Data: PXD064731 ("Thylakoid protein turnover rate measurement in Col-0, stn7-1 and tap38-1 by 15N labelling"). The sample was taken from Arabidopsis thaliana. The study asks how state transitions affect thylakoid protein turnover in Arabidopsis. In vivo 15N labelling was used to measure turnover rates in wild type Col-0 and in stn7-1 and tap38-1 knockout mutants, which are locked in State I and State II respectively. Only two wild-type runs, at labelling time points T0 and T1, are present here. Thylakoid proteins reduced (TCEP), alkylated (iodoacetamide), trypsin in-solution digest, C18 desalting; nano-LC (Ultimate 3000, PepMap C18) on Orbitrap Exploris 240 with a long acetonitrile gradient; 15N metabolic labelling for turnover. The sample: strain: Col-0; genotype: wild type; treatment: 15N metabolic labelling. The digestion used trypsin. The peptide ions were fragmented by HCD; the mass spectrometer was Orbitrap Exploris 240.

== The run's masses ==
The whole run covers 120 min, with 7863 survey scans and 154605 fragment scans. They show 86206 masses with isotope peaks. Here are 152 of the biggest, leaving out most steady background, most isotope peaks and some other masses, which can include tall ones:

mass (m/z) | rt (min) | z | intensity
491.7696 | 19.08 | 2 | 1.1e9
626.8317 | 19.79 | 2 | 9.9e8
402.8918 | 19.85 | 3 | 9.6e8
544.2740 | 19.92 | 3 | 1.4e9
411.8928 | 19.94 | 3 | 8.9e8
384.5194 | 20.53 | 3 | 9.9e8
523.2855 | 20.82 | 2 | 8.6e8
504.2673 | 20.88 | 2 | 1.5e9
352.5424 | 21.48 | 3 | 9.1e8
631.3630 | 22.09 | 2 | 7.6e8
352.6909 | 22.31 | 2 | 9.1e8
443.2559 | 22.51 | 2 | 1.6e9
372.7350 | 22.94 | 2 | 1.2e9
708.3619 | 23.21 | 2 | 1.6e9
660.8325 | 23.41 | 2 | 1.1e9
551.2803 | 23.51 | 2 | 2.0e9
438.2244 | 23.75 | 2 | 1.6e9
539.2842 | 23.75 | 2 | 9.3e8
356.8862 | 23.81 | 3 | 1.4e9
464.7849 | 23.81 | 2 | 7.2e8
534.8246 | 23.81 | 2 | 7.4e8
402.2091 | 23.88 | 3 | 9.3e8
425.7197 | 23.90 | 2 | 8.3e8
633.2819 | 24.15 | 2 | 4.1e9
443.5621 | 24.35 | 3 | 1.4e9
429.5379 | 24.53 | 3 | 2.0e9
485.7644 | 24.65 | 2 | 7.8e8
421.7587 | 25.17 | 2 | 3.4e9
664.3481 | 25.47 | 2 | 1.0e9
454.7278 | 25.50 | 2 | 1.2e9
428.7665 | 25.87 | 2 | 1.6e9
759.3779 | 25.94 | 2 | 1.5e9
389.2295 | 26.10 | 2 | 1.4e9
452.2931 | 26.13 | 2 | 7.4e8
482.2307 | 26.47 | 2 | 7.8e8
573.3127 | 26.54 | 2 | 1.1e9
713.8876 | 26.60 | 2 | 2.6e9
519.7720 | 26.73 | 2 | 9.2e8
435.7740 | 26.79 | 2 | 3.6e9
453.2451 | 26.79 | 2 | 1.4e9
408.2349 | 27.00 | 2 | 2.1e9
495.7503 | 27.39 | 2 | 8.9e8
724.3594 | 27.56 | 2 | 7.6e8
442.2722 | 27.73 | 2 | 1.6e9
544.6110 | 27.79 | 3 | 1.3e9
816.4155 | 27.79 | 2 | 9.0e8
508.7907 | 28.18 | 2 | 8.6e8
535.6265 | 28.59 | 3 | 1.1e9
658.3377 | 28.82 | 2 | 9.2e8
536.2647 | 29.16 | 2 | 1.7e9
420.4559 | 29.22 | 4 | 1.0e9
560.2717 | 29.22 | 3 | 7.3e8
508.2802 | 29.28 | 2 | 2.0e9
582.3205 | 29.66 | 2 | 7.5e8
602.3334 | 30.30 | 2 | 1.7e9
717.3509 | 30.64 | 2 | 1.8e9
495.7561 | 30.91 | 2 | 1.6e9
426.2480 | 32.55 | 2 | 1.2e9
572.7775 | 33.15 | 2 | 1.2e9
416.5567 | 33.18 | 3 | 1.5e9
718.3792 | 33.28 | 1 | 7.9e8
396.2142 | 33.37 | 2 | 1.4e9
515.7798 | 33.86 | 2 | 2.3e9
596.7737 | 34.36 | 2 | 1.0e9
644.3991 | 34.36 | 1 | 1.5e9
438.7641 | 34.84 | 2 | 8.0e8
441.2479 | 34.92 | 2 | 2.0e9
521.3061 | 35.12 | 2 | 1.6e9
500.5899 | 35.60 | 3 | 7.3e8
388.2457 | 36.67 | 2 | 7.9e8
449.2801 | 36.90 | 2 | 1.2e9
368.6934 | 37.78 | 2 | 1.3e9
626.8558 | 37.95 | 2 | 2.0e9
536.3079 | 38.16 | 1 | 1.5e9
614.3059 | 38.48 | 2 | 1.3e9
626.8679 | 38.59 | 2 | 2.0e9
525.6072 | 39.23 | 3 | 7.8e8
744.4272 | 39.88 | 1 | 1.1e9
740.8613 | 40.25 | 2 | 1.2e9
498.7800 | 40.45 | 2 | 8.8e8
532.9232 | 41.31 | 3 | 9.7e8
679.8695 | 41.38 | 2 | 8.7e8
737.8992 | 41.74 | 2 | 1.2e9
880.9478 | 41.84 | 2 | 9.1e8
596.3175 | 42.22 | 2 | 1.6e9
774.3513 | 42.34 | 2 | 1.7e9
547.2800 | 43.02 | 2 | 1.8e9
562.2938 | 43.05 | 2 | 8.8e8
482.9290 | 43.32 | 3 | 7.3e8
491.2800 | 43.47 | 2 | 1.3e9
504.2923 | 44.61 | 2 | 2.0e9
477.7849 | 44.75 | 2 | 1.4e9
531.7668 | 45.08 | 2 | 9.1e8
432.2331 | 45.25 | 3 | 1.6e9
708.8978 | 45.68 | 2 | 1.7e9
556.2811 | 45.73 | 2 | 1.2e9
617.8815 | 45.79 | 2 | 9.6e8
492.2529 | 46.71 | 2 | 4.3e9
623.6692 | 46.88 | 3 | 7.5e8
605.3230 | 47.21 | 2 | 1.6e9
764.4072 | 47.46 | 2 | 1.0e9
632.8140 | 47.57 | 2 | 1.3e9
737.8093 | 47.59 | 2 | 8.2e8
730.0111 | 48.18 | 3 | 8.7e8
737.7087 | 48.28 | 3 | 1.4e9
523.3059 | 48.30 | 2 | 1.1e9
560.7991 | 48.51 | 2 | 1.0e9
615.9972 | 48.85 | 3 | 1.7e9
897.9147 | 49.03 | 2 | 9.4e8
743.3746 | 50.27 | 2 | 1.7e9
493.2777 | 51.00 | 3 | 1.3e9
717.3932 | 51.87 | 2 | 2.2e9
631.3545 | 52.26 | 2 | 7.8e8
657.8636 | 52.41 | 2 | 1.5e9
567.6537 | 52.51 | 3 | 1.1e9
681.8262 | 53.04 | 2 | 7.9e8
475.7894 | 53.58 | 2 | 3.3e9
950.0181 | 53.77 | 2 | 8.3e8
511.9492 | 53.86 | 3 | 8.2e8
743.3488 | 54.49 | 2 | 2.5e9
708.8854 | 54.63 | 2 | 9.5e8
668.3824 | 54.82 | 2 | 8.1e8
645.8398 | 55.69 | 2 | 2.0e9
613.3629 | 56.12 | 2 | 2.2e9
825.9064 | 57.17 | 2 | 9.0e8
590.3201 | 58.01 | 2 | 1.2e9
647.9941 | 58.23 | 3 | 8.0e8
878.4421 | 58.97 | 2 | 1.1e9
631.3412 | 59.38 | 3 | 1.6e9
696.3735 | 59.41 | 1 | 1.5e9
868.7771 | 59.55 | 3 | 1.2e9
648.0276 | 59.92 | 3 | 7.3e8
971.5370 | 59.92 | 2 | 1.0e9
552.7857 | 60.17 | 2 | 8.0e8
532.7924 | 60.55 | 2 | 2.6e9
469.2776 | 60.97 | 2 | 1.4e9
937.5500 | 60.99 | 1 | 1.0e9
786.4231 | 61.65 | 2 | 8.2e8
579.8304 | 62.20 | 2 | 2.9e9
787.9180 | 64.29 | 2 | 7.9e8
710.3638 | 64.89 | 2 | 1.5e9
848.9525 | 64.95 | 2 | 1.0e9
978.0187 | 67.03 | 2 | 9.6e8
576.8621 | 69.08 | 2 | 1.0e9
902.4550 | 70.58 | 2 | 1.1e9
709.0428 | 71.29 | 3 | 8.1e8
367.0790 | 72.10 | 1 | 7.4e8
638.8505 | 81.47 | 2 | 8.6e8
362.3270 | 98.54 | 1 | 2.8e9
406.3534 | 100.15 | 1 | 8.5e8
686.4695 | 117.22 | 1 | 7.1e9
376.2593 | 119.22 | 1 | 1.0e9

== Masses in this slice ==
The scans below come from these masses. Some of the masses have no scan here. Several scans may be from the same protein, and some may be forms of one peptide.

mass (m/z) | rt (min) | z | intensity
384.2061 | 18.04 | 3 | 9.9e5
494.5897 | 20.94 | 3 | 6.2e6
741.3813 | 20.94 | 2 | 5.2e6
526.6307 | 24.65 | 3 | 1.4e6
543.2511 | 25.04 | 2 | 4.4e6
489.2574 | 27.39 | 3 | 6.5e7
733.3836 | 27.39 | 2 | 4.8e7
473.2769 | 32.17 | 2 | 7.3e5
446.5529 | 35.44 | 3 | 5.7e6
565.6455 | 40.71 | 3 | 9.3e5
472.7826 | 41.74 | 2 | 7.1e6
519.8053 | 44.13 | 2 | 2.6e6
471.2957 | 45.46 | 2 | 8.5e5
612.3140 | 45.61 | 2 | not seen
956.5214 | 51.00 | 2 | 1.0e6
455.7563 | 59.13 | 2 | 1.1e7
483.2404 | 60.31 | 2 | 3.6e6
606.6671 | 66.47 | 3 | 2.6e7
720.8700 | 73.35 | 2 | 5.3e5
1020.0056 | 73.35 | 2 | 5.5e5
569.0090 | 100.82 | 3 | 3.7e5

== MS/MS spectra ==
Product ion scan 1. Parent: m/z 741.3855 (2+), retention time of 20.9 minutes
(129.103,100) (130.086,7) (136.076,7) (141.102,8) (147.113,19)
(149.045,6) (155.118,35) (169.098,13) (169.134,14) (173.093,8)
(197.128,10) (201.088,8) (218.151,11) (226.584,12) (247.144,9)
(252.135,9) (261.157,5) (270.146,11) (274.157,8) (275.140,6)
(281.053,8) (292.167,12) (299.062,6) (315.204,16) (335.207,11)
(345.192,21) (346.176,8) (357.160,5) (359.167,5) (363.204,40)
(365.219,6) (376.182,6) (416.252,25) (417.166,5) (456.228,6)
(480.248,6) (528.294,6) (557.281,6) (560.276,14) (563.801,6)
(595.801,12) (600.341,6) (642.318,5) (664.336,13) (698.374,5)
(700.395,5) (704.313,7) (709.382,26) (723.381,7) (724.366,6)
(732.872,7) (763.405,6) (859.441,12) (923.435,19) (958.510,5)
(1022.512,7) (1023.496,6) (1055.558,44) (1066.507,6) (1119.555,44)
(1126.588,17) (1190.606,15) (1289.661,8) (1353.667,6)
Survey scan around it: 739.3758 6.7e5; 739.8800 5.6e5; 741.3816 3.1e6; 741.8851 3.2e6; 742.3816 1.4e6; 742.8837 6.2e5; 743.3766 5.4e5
Fragment ions:
- y1, 147.113
- y2, 218.151
- y4, 416.252
- y6, 664.336
- y7, 763.405
- y8, 923.435
- y9, 1022.512
- y10, 1119.555
- y11++, 595.801
- y12, 1353.667
- b2, 292.167
- b3, 363.204
- b9, 1066.507
- y1-H2O, 129.103
- y1-NH3, 130.086
- y6-CH4SO, 600.341
- y8-CH4SO, 859.441
- y9-CH4SO, 958.510
- y10-CH4SO, 1055.558
- y11-CH4SO++, 563.801
- y12-CH4SO, 1289.661
- b2-H2O, 274.157
- b2-NH3, 275.140
- b3-H2O, 345.192
- b3-NH3, 346.176
- a3, 335.207
- parent-CH4SO++, 709.382
- parent-NH3++, 732.872
- int. PTA-H2O, 252.135
- int. PTA, 270.146
- int. PVC(cam), 357.160
- int. PVC(cam)V, 456.228
- int. PVC(cam)VT, 557.281
- int. PVC(cam)VTM(ox), 704.313
- Y immonium, 136.076
Best candidate: KYAPVC(cam)VTM(ox)PTAK, probability 0.99

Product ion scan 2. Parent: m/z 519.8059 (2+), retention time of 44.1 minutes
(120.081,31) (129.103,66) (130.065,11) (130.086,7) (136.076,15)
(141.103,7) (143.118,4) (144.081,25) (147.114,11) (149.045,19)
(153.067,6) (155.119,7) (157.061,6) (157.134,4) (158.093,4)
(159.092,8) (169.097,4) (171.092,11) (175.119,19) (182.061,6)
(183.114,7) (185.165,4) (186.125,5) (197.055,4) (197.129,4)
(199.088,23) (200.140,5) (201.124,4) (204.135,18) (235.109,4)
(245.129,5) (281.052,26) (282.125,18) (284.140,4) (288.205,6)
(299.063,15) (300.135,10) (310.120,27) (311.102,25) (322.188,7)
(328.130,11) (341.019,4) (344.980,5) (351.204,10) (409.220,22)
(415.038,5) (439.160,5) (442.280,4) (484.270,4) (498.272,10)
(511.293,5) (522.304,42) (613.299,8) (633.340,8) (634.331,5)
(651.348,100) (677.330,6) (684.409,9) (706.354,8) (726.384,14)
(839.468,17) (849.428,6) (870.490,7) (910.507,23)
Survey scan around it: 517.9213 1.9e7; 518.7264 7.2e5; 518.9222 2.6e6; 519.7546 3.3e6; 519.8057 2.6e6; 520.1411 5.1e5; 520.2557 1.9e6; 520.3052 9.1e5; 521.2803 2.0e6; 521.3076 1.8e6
Fragment ions:
- y1, 147.114
- y2, 204.135
- y3, 351.204
- y4, 498.272
- y5, 613.299
- y6, 726.384
- y7, 839.468
- y8, 910.507
- b2, 200.140
- y1-H2O, 129.103
- y1-NH3, 130.086
- y2-H2O, 186.125
- b2-NH3, 183.114
- parent-NH3++, 511.293
- F immonium, 120.081
Best candidate: KAILDFFGK, probability 0.99

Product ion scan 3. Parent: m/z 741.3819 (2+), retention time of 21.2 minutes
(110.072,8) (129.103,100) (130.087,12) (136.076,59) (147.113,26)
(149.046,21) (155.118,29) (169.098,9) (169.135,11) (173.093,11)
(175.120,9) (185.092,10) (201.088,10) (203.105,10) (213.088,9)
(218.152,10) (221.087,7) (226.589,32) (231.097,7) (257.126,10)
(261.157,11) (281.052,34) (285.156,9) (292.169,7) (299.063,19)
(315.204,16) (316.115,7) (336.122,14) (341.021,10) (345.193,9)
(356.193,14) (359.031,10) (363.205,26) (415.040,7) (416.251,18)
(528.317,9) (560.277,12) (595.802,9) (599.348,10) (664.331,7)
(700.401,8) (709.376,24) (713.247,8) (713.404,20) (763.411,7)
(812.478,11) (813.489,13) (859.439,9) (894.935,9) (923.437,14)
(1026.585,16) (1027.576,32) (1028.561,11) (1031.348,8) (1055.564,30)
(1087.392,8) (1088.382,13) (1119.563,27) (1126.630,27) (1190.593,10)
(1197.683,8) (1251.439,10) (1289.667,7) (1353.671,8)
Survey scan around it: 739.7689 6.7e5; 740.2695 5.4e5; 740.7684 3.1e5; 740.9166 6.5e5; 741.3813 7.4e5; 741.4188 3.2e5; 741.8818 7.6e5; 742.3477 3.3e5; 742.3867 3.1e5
Same precursor as scan 1 and at about the same time. Shared peaks include scan 1's y2, y4, y6, y7, y8, y10, y11++ and y12.
Fragment ions:
- y1, 147.113
- y2, 218.152
- y4, 416.251
- y6, 664.331
- y7, 763.411
- y8, 923.437
- y10, 1119.563
- y10++, 560.277
- y11, 1190.593
- y11++, 595.802
- y12, 1353.671
- b2, 292.169
- b3, 363.205
- y1-H2O, 129.103
- y1-NH3, 130.087
- y8-CH4SO, 859.439
- y10-CH4SO, 1055.564
- y12-CH4SO, 1289.667
- b3-H2O, 345.193
- Y immonium, 136.076
Best candidate: KYAPVC(cam)VTM(ox)PTAK, probability 0.99
Another precursor seems to contribute: VGQAVDVVGQAGRPK (2+, m/z 740.92): b3 285.156, b4 356.193, y7 713.404, y8 812.478

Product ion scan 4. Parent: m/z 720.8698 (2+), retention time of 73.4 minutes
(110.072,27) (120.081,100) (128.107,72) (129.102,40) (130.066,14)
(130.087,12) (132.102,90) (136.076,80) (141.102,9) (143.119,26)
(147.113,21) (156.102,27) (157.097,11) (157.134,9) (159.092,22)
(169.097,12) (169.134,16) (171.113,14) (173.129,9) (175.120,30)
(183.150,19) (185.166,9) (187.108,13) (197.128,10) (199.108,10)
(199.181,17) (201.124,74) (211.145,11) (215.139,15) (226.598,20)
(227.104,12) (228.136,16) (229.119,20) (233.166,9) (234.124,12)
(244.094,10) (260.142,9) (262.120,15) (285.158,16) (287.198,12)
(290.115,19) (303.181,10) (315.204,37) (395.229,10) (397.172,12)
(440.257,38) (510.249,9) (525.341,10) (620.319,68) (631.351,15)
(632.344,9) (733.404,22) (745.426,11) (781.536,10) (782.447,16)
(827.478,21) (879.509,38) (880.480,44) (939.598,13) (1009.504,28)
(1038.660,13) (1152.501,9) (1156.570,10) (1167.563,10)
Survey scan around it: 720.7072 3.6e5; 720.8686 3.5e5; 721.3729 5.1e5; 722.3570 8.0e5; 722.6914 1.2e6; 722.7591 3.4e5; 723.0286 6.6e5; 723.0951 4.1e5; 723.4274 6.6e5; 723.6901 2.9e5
Fragment ions:
- y1, 175.120
- y6, 620.319
- y7, 733.404
- y8, 880.480
- y9, 1009.504
- y10, 1156.570
- b2, 171.113
- b3, 285.158
- a2, 143.119
- F immonium, 120.081
Best candidate: GLNFEFLPFGSGR, probability 0.99

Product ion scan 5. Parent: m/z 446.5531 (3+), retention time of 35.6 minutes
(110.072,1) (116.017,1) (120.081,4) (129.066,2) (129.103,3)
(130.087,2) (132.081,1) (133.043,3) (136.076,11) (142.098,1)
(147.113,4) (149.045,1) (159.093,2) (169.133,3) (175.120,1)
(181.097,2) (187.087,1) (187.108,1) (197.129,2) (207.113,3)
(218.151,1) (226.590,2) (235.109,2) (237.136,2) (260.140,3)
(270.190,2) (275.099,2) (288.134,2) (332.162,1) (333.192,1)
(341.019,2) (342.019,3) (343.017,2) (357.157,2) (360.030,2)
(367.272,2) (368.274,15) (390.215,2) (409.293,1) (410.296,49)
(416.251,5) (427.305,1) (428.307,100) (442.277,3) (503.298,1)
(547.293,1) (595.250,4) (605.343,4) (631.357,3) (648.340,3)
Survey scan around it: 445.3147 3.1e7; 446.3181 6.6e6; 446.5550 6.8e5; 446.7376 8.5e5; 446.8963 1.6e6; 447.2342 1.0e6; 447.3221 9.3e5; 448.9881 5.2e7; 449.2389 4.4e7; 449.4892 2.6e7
Against scan 3, the neutral mass is about 144.11 Da lighter. Recurring here: that scan's y1, y2 and y4.
Fragment ions:
- y1, 147.113
- y2, 218.151
- y4, 416.251
- y5, 547.293
- y6, 648.340
- b2, 235.109
- b3, 332.162
- y1-H2O, 129.103
- y1-NH3, 130.087
- a2, 207.113
- C(cam) immonium, 133.043
- Y immonium, 136.076
Best candidate: YAPVC(cam)VTMPTAK, probability 0.90
Another precursor seems to contribute: HVEDNLGALGWK (3+, m/z 446.91): b2 237.136, y2 333.192, y3 390.215, y4 503.298, b5 595.250, y6 631.357

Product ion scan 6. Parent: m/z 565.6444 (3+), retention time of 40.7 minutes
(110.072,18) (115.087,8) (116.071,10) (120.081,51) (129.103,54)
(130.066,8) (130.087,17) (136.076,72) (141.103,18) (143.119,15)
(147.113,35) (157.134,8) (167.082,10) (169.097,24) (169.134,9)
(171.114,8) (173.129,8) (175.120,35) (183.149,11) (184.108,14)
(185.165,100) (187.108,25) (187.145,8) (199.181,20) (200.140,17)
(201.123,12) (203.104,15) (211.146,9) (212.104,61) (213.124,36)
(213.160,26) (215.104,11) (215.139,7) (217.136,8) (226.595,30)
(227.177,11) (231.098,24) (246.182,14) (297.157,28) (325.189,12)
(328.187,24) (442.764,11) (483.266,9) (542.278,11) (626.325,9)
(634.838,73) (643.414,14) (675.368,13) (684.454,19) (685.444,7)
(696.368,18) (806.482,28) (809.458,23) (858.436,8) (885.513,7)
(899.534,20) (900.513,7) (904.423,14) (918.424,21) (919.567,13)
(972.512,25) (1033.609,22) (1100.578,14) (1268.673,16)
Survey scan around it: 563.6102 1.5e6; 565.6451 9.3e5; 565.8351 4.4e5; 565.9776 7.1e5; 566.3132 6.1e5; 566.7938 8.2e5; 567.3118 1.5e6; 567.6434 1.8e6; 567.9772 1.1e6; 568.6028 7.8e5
Fragment ions:
- y1, 175.120
- y5, 696.368
- y6, 809.458
- y7, 972.512
- y8, 1100.578
- y10, 1268.673
- y10++, 634.838
- b2, 213.160
- b3, 328.187
- y8-NH3++, 542.278
- y10-NH3++, 626.325
- y11-H2O++, 675.368
- a2, 185.165
- int. PAQ, 297.157
- Y immonium, 136.076
Best candidate: LVDVPAQYIETYKR, probability 0.99

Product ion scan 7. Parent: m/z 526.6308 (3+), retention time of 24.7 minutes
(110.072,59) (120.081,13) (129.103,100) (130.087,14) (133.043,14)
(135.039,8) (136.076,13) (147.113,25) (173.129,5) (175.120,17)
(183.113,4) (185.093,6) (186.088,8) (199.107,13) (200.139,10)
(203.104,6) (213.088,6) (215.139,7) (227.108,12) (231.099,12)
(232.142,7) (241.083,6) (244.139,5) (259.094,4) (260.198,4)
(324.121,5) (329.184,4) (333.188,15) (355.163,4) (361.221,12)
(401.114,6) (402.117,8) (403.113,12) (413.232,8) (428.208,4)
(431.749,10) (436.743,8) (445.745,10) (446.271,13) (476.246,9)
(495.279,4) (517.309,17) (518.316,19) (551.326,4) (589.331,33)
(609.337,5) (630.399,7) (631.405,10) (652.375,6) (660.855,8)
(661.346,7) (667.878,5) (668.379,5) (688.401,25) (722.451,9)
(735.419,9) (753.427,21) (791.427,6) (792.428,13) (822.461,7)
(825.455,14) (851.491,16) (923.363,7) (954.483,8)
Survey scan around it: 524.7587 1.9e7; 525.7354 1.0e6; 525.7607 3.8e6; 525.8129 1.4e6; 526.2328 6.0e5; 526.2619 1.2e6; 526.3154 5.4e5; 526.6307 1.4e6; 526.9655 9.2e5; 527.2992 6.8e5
Fragment ions:
- y1, 175.120
- y3, 361.221
- y4, 476.246
- y5, 589.331
- y6, 688.401
- y7, 825.455
- y7++, 413.232
- y12++, 667.878
- b2, 244.139
- b5, 551.326
- b6, 652.375
- b7, 753.427
- b8++, 445.745
- b9++, 495.279
- b11++, 609.337
- b7-H2O, 735.419
- b8-H2O++, 436.743
- H immonium, 110.072
- y12++ iso1, 668.379
Best candidate: SRPPITTHVLDVSR, probability 0.99

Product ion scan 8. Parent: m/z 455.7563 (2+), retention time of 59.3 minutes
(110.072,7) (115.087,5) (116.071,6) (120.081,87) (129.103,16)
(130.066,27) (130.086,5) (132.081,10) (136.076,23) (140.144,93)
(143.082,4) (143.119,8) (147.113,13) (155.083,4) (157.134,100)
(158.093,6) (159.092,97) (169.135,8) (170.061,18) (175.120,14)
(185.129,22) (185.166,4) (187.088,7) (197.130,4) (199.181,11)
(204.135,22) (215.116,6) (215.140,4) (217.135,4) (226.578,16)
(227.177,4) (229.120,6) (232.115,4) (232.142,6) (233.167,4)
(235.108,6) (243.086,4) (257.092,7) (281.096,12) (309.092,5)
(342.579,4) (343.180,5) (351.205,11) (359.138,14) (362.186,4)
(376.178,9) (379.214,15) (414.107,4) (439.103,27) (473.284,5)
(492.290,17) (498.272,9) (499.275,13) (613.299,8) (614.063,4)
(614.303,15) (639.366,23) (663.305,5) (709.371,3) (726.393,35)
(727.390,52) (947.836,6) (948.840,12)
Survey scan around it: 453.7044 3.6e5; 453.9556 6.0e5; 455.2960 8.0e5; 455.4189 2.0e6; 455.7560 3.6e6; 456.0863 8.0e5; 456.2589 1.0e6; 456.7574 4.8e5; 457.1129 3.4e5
Against scan 2, the neutral mass is about 128.10 Da lighter. Shared peaks include that scan's y1, y2, y3, y4 and y5.
Fragment ions:
- y1, 147.113
- y2, 204.135
- y3, 351.205
- y4, 498.272
- y5, 613.299
- b2, 185.129
- y1-H2O, 129.103
- y1-NH3, 130.086
- a2, 157.134
- F immonium, 120.081
Best candidate: AILDFFGK, probability 0.99

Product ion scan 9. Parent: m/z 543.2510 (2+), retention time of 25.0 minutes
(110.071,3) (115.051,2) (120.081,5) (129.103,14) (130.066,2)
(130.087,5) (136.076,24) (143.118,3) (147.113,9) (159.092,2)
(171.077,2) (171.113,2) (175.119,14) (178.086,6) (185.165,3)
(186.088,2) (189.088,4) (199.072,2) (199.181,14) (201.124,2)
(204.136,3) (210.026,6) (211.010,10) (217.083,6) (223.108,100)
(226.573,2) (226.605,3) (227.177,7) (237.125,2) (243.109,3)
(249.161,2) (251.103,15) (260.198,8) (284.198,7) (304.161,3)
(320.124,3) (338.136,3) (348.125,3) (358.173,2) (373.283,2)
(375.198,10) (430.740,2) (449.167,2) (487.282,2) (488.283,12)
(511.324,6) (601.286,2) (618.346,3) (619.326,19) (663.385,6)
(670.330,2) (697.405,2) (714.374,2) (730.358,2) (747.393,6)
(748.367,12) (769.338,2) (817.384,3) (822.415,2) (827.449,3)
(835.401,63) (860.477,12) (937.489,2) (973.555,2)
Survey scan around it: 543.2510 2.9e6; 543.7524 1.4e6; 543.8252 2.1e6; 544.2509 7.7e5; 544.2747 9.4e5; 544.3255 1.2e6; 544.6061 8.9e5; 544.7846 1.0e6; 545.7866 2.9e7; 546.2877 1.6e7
Fragment ions:
- y1, 175.119
- y2, 304.161
- y3, 375.198
- y4, 488.283
- y5, 619.326
- y6, 748.367
- y7, 835.401
- b2, 251.103
- b3, 338.136
- y3-NH3, 358.173
- y6-H2O, 730.358
- y7-H2O, 817.384
- b3-H2O, 320.124
- b4-H2O, 449.167
- a2, 223.108
- int. SE-CO, 189.088
- int. SE-H2O, 199.072
- int. SE, 217.083
- int. SEM, 348.125
- Y immonium, 136.076
Best candidate: SYSEMIAER, probability 0.99

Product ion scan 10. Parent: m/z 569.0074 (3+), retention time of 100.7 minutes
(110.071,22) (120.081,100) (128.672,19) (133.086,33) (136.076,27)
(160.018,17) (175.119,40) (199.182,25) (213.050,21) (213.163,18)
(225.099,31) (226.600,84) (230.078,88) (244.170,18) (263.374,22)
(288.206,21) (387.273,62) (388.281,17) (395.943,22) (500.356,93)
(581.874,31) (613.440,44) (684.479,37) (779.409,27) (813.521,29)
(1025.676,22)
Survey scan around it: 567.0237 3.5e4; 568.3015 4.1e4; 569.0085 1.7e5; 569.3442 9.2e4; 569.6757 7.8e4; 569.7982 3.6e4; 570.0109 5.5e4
Fragment ions:
- y1, 175.119
- y2, 288.206
- y3, 387.273
- y4, 500.356
- y5, 613.440
- y6, 684.479
- y7, 813.521
- y9, 1025.676
- y10++, 581.874
- b2, 230.078
- b7, 779.409
- b2-NH3, 213.050
- int. VL, 213.163
- int. SH, 225.099
- H immonium, 110.071
Best candidate: DNLLSHVLEALIVIR, probability 0.99

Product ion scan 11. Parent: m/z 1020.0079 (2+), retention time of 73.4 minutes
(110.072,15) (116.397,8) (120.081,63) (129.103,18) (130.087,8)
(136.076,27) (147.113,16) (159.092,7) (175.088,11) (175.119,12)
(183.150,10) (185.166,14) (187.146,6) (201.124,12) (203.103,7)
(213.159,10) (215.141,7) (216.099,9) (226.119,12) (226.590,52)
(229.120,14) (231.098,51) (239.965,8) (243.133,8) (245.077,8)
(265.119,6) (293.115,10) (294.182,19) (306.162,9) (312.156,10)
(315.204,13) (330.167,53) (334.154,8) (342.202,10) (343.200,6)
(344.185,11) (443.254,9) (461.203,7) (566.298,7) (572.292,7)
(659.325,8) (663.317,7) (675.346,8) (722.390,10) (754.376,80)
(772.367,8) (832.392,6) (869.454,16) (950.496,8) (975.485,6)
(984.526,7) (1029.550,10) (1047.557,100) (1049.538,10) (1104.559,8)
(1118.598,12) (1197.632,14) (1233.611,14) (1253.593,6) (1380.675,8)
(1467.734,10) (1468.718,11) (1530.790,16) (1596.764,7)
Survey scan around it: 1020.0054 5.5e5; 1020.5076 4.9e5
Fragment ions:
- y1, 147.113
- y2, 294.182
- y6, 754.376
- y8, 950.496
- y9, 1047.557
- y10, 1118.598
- y11, 1233.611
- y12, 1380.675
- y13, 1467.734
- y14, 1596.764
- b2, 231.098
- b3, 330.167
- b4, 443.254
- b5, 572.292
- b6, 659.325
- y1-H2O, 129.103
- y1-NH3, 130.087
- y9-H2O, 1029.550
- b3-H2O, 312.156
- a2, 203.103
- int. VL-CO, 185.166
- int. EV-CO, 201.124
- int. VL, 213.159
- int. LE-CO, 215.141
- int. EV, 229.120
- int. LE, 243.133
- int. EVL, 342.202
- int. PSFE, 461.203
- F immonium, 120.081
Best candidate: TEVLESFDAPPVPSFEFK, probability 0.99

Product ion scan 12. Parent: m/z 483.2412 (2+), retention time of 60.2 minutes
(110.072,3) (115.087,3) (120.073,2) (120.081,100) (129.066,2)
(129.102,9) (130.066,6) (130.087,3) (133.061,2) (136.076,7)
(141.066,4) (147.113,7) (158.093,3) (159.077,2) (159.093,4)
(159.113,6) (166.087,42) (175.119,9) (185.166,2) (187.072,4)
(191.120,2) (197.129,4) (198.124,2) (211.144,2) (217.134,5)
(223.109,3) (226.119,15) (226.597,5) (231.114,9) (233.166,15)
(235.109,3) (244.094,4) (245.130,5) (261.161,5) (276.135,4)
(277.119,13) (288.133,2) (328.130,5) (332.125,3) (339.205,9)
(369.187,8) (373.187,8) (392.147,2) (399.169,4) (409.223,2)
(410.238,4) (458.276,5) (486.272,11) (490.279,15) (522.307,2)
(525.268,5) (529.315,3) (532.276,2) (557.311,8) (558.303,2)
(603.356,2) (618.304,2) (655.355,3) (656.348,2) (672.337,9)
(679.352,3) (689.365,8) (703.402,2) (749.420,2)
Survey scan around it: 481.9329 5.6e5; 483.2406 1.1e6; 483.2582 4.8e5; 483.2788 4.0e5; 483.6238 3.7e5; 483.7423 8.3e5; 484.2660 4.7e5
Fragment ions:
- y1, 166.087
- b2, 245.130
- b3, 373.187
- b4, 486.272
- b5, 557.311
- b6, 672.337
- y2-H2O, 276.135
- y2-NH3, 277.119
- y3-NH3, 392.147
- a2, 217.134
- a4, 458.276
- a5, 529.315
- int. AD-CO, 159.077
- int. AD, 187.072
- int. PQ-CO, 198.124
- int. PQ, 226.119
- int. DQ, 244.094
- int. PQL, 339.205
- int. PQLA, 410.238
- int. PQLAD, 525.268
- F immonium, 120.081
Best candidate: FPQLADQF, probability 0.99

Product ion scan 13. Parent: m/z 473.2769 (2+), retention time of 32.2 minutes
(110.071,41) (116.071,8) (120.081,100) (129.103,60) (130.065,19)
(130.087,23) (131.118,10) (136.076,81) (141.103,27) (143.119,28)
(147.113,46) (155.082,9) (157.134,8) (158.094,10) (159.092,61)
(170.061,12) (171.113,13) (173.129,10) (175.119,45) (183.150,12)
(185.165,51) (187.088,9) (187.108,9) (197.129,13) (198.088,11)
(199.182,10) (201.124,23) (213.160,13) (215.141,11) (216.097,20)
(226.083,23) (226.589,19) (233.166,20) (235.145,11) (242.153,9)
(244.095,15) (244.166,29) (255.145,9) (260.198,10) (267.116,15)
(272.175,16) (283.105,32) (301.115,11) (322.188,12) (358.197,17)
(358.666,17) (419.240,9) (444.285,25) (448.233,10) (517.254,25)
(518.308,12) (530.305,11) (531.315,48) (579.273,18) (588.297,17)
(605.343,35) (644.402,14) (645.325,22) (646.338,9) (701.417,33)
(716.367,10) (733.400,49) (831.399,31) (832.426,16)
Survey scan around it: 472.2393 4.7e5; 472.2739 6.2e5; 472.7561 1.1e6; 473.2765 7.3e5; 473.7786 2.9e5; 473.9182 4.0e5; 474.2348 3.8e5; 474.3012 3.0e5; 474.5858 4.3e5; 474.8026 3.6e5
Fragment ions:
- y1, 175.119
- y2, 272.175
- y3, 419.240
- y4, 518.308
- y5, 605.343
- y6, 733.400
- b2, 213.160
- y1-NH3, 158.094
- y2-NH3, 255.145
- y6-NH3, 716.367
- y6-H2O++, 358.197
- a2, 185.165
- F immonium, 120.081
Best candidate: VLQSVFPR, probability 0.90

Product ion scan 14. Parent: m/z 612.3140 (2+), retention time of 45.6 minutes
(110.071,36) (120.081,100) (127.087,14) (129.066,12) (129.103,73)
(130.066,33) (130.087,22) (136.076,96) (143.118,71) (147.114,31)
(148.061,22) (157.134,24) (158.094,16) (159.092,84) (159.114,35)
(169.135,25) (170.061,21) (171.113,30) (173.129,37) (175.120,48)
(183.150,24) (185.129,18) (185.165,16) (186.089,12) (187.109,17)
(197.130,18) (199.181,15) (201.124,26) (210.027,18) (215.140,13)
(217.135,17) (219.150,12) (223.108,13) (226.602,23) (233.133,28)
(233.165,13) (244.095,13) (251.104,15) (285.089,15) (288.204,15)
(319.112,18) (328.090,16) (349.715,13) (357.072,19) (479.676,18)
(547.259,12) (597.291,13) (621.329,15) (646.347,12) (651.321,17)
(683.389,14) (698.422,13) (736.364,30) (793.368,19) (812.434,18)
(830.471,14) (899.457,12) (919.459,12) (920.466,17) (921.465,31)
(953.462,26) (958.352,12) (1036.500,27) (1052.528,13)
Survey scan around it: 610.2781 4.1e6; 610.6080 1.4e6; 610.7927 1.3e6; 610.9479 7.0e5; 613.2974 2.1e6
Fragment ions: -
Best candidate: unassigned

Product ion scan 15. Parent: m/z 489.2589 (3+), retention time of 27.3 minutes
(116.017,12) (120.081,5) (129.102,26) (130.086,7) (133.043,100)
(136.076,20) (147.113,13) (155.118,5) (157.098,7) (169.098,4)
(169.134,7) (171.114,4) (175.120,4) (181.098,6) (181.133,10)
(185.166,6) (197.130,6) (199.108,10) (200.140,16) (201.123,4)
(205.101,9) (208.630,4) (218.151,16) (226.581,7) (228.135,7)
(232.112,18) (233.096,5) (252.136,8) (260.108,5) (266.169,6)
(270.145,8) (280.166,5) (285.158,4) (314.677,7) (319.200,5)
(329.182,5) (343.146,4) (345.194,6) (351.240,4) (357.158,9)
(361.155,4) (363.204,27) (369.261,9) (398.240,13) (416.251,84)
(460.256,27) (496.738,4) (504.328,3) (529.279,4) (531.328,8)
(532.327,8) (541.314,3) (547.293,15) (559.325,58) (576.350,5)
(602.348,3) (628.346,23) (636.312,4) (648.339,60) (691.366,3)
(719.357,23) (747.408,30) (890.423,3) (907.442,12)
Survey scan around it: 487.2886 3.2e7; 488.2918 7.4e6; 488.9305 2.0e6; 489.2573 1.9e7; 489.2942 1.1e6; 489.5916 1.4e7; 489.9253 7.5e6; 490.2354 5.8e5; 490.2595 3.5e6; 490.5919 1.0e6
Compared with scan 3, the neutral mass is about 15.99 Da lighter. Recurring here: scan 3's b3, y1, y2 and y4. Moved by the same mass: scan 3's y6 to 648.339, y7 to 747.408, y8 to 907.442.
Fragment ions:
- y1, 147.113
- y2, 218.151
- y3, 319.200
- y4, 416.251
- y4++, 208.630
- y5, 547.293
- y6, 648.339
- y7, 747.408
- y8, 907.442
- b3, 363.204
- b4, 460.256
- b5, 559.325
- b5++, 280.166
- b6, 719.357
- y1-H2O, 129.102
- y1-NH3, 130.086
- y2-H2O, 200.140
- y2-NH3, 201.123
- y4-H2O, 398.240
- y5-H2O, 529.279
- y8-NH3, 890.423
- b3-H2O, 345.194
- b5-H2O, 541.314
- a5, 531.328
- a6, 691.366
- int. AP, 169.098
- int. PV-CO, 169.134
- int. PT-CO, 171.114
- int. PT-H2O, 181.098
- int. PV, 197.130
- int. PT, 199.108
- int. TM-CO, 205.101
- int. VC(cam)-CO, 232.112
- int. TM, 233.096
- int. PTA-H2O, 252.136
- int. VC(cam), 260.108
- int. PTA, 270.145
- int. C(cam)VT-H2O, 343.146
- int. PVC(cam), 357.158
- int. C(cam)VT, 361.155
- C(cam) immonium, 133.043
- Y immonium, 136.076
Best candidate: KYAPVC(cam)VTMPTAK, probability 0.99

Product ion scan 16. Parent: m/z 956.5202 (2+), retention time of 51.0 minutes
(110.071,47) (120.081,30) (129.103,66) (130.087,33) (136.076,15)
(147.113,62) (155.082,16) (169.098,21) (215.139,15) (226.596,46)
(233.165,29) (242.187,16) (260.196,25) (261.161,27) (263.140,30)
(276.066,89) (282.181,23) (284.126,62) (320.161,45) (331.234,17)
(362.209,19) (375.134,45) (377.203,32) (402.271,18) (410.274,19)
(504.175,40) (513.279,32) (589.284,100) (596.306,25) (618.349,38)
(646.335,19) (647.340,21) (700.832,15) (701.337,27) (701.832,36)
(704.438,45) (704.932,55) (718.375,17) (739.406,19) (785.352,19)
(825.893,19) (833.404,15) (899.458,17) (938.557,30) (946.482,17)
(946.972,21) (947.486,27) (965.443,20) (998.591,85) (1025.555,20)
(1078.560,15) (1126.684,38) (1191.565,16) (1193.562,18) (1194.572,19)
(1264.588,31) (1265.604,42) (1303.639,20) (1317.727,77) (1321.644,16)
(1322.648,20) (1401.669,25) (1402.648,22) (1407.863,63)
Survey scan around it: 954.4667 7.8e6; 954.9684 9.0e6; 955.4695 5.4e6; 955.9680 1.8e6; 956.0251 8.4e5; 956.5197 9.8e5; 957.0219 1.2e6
Fragment ions:
- y1, 147.113
- y2, 260.196
- y3, 331.234
- y4, 402.271
- y10, 998.591
- y11, 1126.684
- y14, 1407.863
- y14++, 704.438
- b2, 276.066
- b3, 375.134
- b4, 504.175
- b7, 785.352
- y1-H2O, 129.103
- y1-NH3, 130.087
- y2-H2O, 242.187
- int. PAI, 282.181
- int. PGE, 284.126
- int. PAIK, 410.274
Best candidate: DC(cam)VEPAIKPGETVLAAIK isolated at M+1, probability 0.99

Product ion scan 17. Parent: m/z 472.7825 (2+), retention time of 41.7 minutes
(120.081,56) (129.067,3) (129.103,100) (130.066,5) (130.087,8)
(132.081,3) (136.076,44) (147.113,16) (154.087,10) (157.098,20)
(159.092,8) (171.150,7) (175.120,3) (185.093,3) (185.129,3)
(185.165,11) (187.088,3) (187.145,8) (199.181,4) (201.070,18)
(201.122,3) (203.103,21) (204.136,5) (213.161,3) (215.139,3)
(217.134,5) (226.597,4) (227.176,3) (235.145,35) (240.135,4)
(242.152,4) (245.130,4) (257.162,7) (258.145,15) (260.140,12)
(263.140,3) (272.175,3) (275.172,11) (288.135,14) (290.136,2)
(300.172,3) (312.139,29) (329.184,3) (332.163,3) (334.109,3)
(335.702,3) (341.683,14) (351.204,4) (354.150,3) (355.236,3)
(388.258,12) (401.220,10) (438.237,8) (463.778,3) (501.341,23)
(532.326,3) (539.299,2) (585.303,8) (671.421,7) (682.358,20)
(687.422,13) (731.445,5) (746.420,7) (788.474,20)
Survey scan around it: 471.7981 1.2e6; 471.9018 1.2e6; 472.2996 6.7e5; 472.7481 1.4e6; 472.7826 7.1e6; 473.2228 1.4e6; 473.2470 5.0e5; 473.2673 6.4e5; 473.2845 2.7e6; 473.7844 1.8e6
Fragment ions:
- y1, 147.113
- y2, 275.172
- y3, 388.258
- y4, 501.341
- y5, 687.422
- y6, 788.474
- b2, 157.098
- b3, 258.145
- y1-NH3, 130.087
- y2-H2O, 257.162
- y5-NH3++, 335.702
- b3-H2O, 240.135
- b5-H2O, 539.299
- a2, 129.103
- parent-H2O++, 463.778
- int. LLQ, 355.236
- int. TWL, 401.220
- W immonium, 159.092
Best candidate: GVTWLLQK, probability 0.99

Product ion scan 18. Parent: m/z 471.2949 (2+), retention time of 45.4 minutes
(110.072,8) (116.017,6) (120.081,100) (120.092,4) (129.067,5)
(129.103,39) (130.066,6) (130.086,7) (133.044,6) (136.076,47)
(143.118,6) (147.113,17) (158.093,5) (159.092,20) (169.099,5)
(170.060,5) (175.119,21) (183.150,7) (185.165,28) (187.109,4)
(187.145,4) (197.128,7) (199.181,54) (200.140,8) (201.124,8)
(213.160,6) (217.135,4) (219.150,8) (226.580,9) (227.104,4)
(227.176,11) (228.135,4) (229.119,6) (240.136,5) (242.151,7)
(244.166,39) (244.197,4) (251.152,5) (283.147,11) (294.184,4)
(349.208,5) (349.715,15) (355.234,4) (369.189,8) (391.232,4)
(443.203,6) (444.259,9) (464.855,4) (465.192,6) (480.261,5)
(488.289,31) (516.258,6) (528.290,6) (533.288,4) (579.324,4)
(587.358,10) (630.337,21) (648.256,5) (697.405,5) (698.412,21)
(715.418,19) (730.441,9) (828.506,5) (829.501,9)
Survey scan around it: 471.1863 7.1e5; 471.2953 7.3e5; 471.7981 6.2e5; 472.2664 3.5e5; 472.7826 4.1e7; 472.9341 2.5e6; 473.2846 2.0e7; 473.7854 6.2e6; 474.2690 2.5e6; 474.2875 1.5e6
Fragment ions:
- y1, 147.113
- y2, 244.166
- y3, 391.232
- y4, 488.289
- y5, 587.358
- y5++, 294.184
- y6, 715.418
- y7, 828.506
- b2, 227.176
- b3, 355.234
- y1-H2O, 129.103
- y1-NH3, 130.086
- a2, 199.181
- int. VP, 197.128
- int. QV-CO, 200.140
- int. QV, 228.135
- int. LQ, 242.151
- F immonium, 120.081
Best candidate: LLQVPFPK, probability 0.99

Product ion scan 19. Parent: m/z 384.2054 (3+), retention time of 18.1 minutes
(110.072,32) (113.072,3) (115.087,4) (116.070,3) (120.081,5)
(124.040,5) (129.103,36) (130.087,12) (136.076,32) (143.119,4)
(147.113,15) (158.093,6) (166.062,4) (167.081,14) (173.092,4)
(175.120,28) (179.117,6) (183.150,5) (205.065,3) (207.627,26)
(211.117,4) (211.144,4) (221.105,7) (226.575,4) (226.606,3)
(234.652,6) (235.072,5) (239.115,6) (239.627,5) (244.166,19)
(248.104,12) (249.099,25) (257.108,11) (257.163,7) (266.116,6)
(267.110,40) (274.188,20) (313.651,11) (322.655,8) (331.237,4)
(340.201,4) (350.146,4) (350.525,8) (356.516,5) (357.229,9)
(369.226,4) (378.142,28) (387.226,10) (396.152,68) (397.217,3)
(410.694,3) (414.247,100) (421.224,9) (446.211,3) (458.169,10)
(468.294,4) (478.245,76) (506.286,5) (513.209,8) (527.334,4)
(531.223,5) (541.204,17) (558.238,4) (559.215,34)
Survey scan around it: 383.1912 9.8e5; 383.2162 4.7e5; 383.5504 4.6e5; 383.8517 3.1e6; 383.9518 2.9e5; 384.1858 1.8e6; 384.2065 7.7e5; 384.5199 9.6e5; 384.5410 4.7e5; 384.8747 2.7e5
Fragment ions:
- y1, 147.113
- y3, 331.237
- y4, 468.294
- y4++, 234.652
- y9+++, 350.525
- b2, 239.115
- b7++, 410.694
- b8++, 446.211
- y1-H2O, 129.103
- y1-NH3, 130.087
- b2-H2O, 221.105
- a2, 211.117
- H immonium, 110.072
Best candidate: THAEMLHALK, probability 0.90

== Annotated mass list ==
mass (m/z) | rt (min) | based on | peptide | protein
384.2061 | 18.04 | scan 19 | THAEMLHALK | TTL
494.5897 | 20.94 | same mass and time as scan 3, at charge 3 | KYAPVC(cam)VTM(ox)PTAK | Photosystem II 5 kDa protein, chloroplastic (A0A178WMH6)
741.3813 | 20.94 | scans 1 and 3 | KYAPVC(cam)VTM(ox)PTAK | Photosystem II 5 kDa protein, chloroplastic (A0A178WMH6)
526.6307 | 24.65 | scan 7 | SRPPITTHVLDVSR | TTL
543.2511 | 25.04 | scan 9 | SYSEMIAER | DUF6737 domain-containing protein (A0A5S9XPA5)
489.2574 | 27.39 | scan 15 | KYAPVC(cam)VTMPTAK | Photosystem II 5 kDa protein, chloroplastic (A0A178WMH6)
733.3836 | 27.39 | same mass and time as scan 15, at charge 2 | KYAPVC(cam)VTMPTAK | Photosystem II 5 kDa protein, chloroplastic (A0A178WMH6)
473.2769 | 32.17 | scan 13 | VLQSVFPR | BIG
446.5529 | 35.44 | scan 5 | YAPVC(cam)VTMPTAK | Photosystem II 5 kDa protein, chloroplastic (A0A178WMH6)
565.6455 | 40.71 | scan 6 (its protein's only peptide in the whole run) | LVDVPAQYIETYKR | PDR2 (rests on one peptide)
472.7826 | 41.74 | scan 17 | GVTWLLQK | Nuclear transport factor 2 domain-containing protein (A0A654EN51)
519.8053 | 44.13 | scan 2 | KAILDFFGK | Nuclear transport factor 2 domain-containing protein (A0A654EN51)
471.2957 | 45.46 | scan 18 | LLQVPFPK | BIG
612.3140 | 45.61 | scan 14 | unassigned | -
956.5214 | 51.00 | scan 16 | DC(cam)VEPAIKPGETVLAAIK isolated at M+1 | Nuclear transport factor 2 domain-containing protein (A0A654EN51)
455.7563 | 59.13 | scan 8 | AILDFFGK | Nuclear transport factor 2 domain-containing protein (A0A654EN51)
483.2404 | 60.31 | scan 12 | FPQLADQF | Nuclear transport factor 2 domain-containing protein (A0A654EN51)
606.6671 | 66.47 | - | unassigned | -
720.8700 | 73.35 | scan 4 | GLNFEFLPFGSGR | CYP71B11
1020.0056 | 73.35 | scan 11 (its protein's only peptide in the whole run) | TEVLESFDAPPVPSFEFK | TIM17-2 (rests on one peptide)
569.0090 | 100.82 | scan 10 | DNLLSHVLEALIVIR | BIG

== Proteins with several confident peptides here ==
- Scans 1, 3, 5 and 15: 2 peptides of Photosystem II 5 kDa protein, chloroplastic (AXX17_At1g45600, A0A178WMH6). These scans cover residues 90-102 of its 106 residues.
- Scans 2, 8, 12, 16 and 17: 5 peptides of Nuclear transport factor 2 domain-containing protein (At1g71480, A0A654EN51). These scans cover residues 113-121 and 183-216 of its 216 residues.
- Scans 7 and 19: 2 peptides of Uric acid degradation bifunctional protein TTL (TTL, Q9LVM5). These scans cover residues 119-128 and 202-215 of its 324 residues.
- Scans 10, 13 and 18: 3 peptides of Auxin transport protein BIG (BIG, Q9SRU2). These scans cover residues 2398-2405, 2567-2574 and 4070-4084 of its 5098 residues.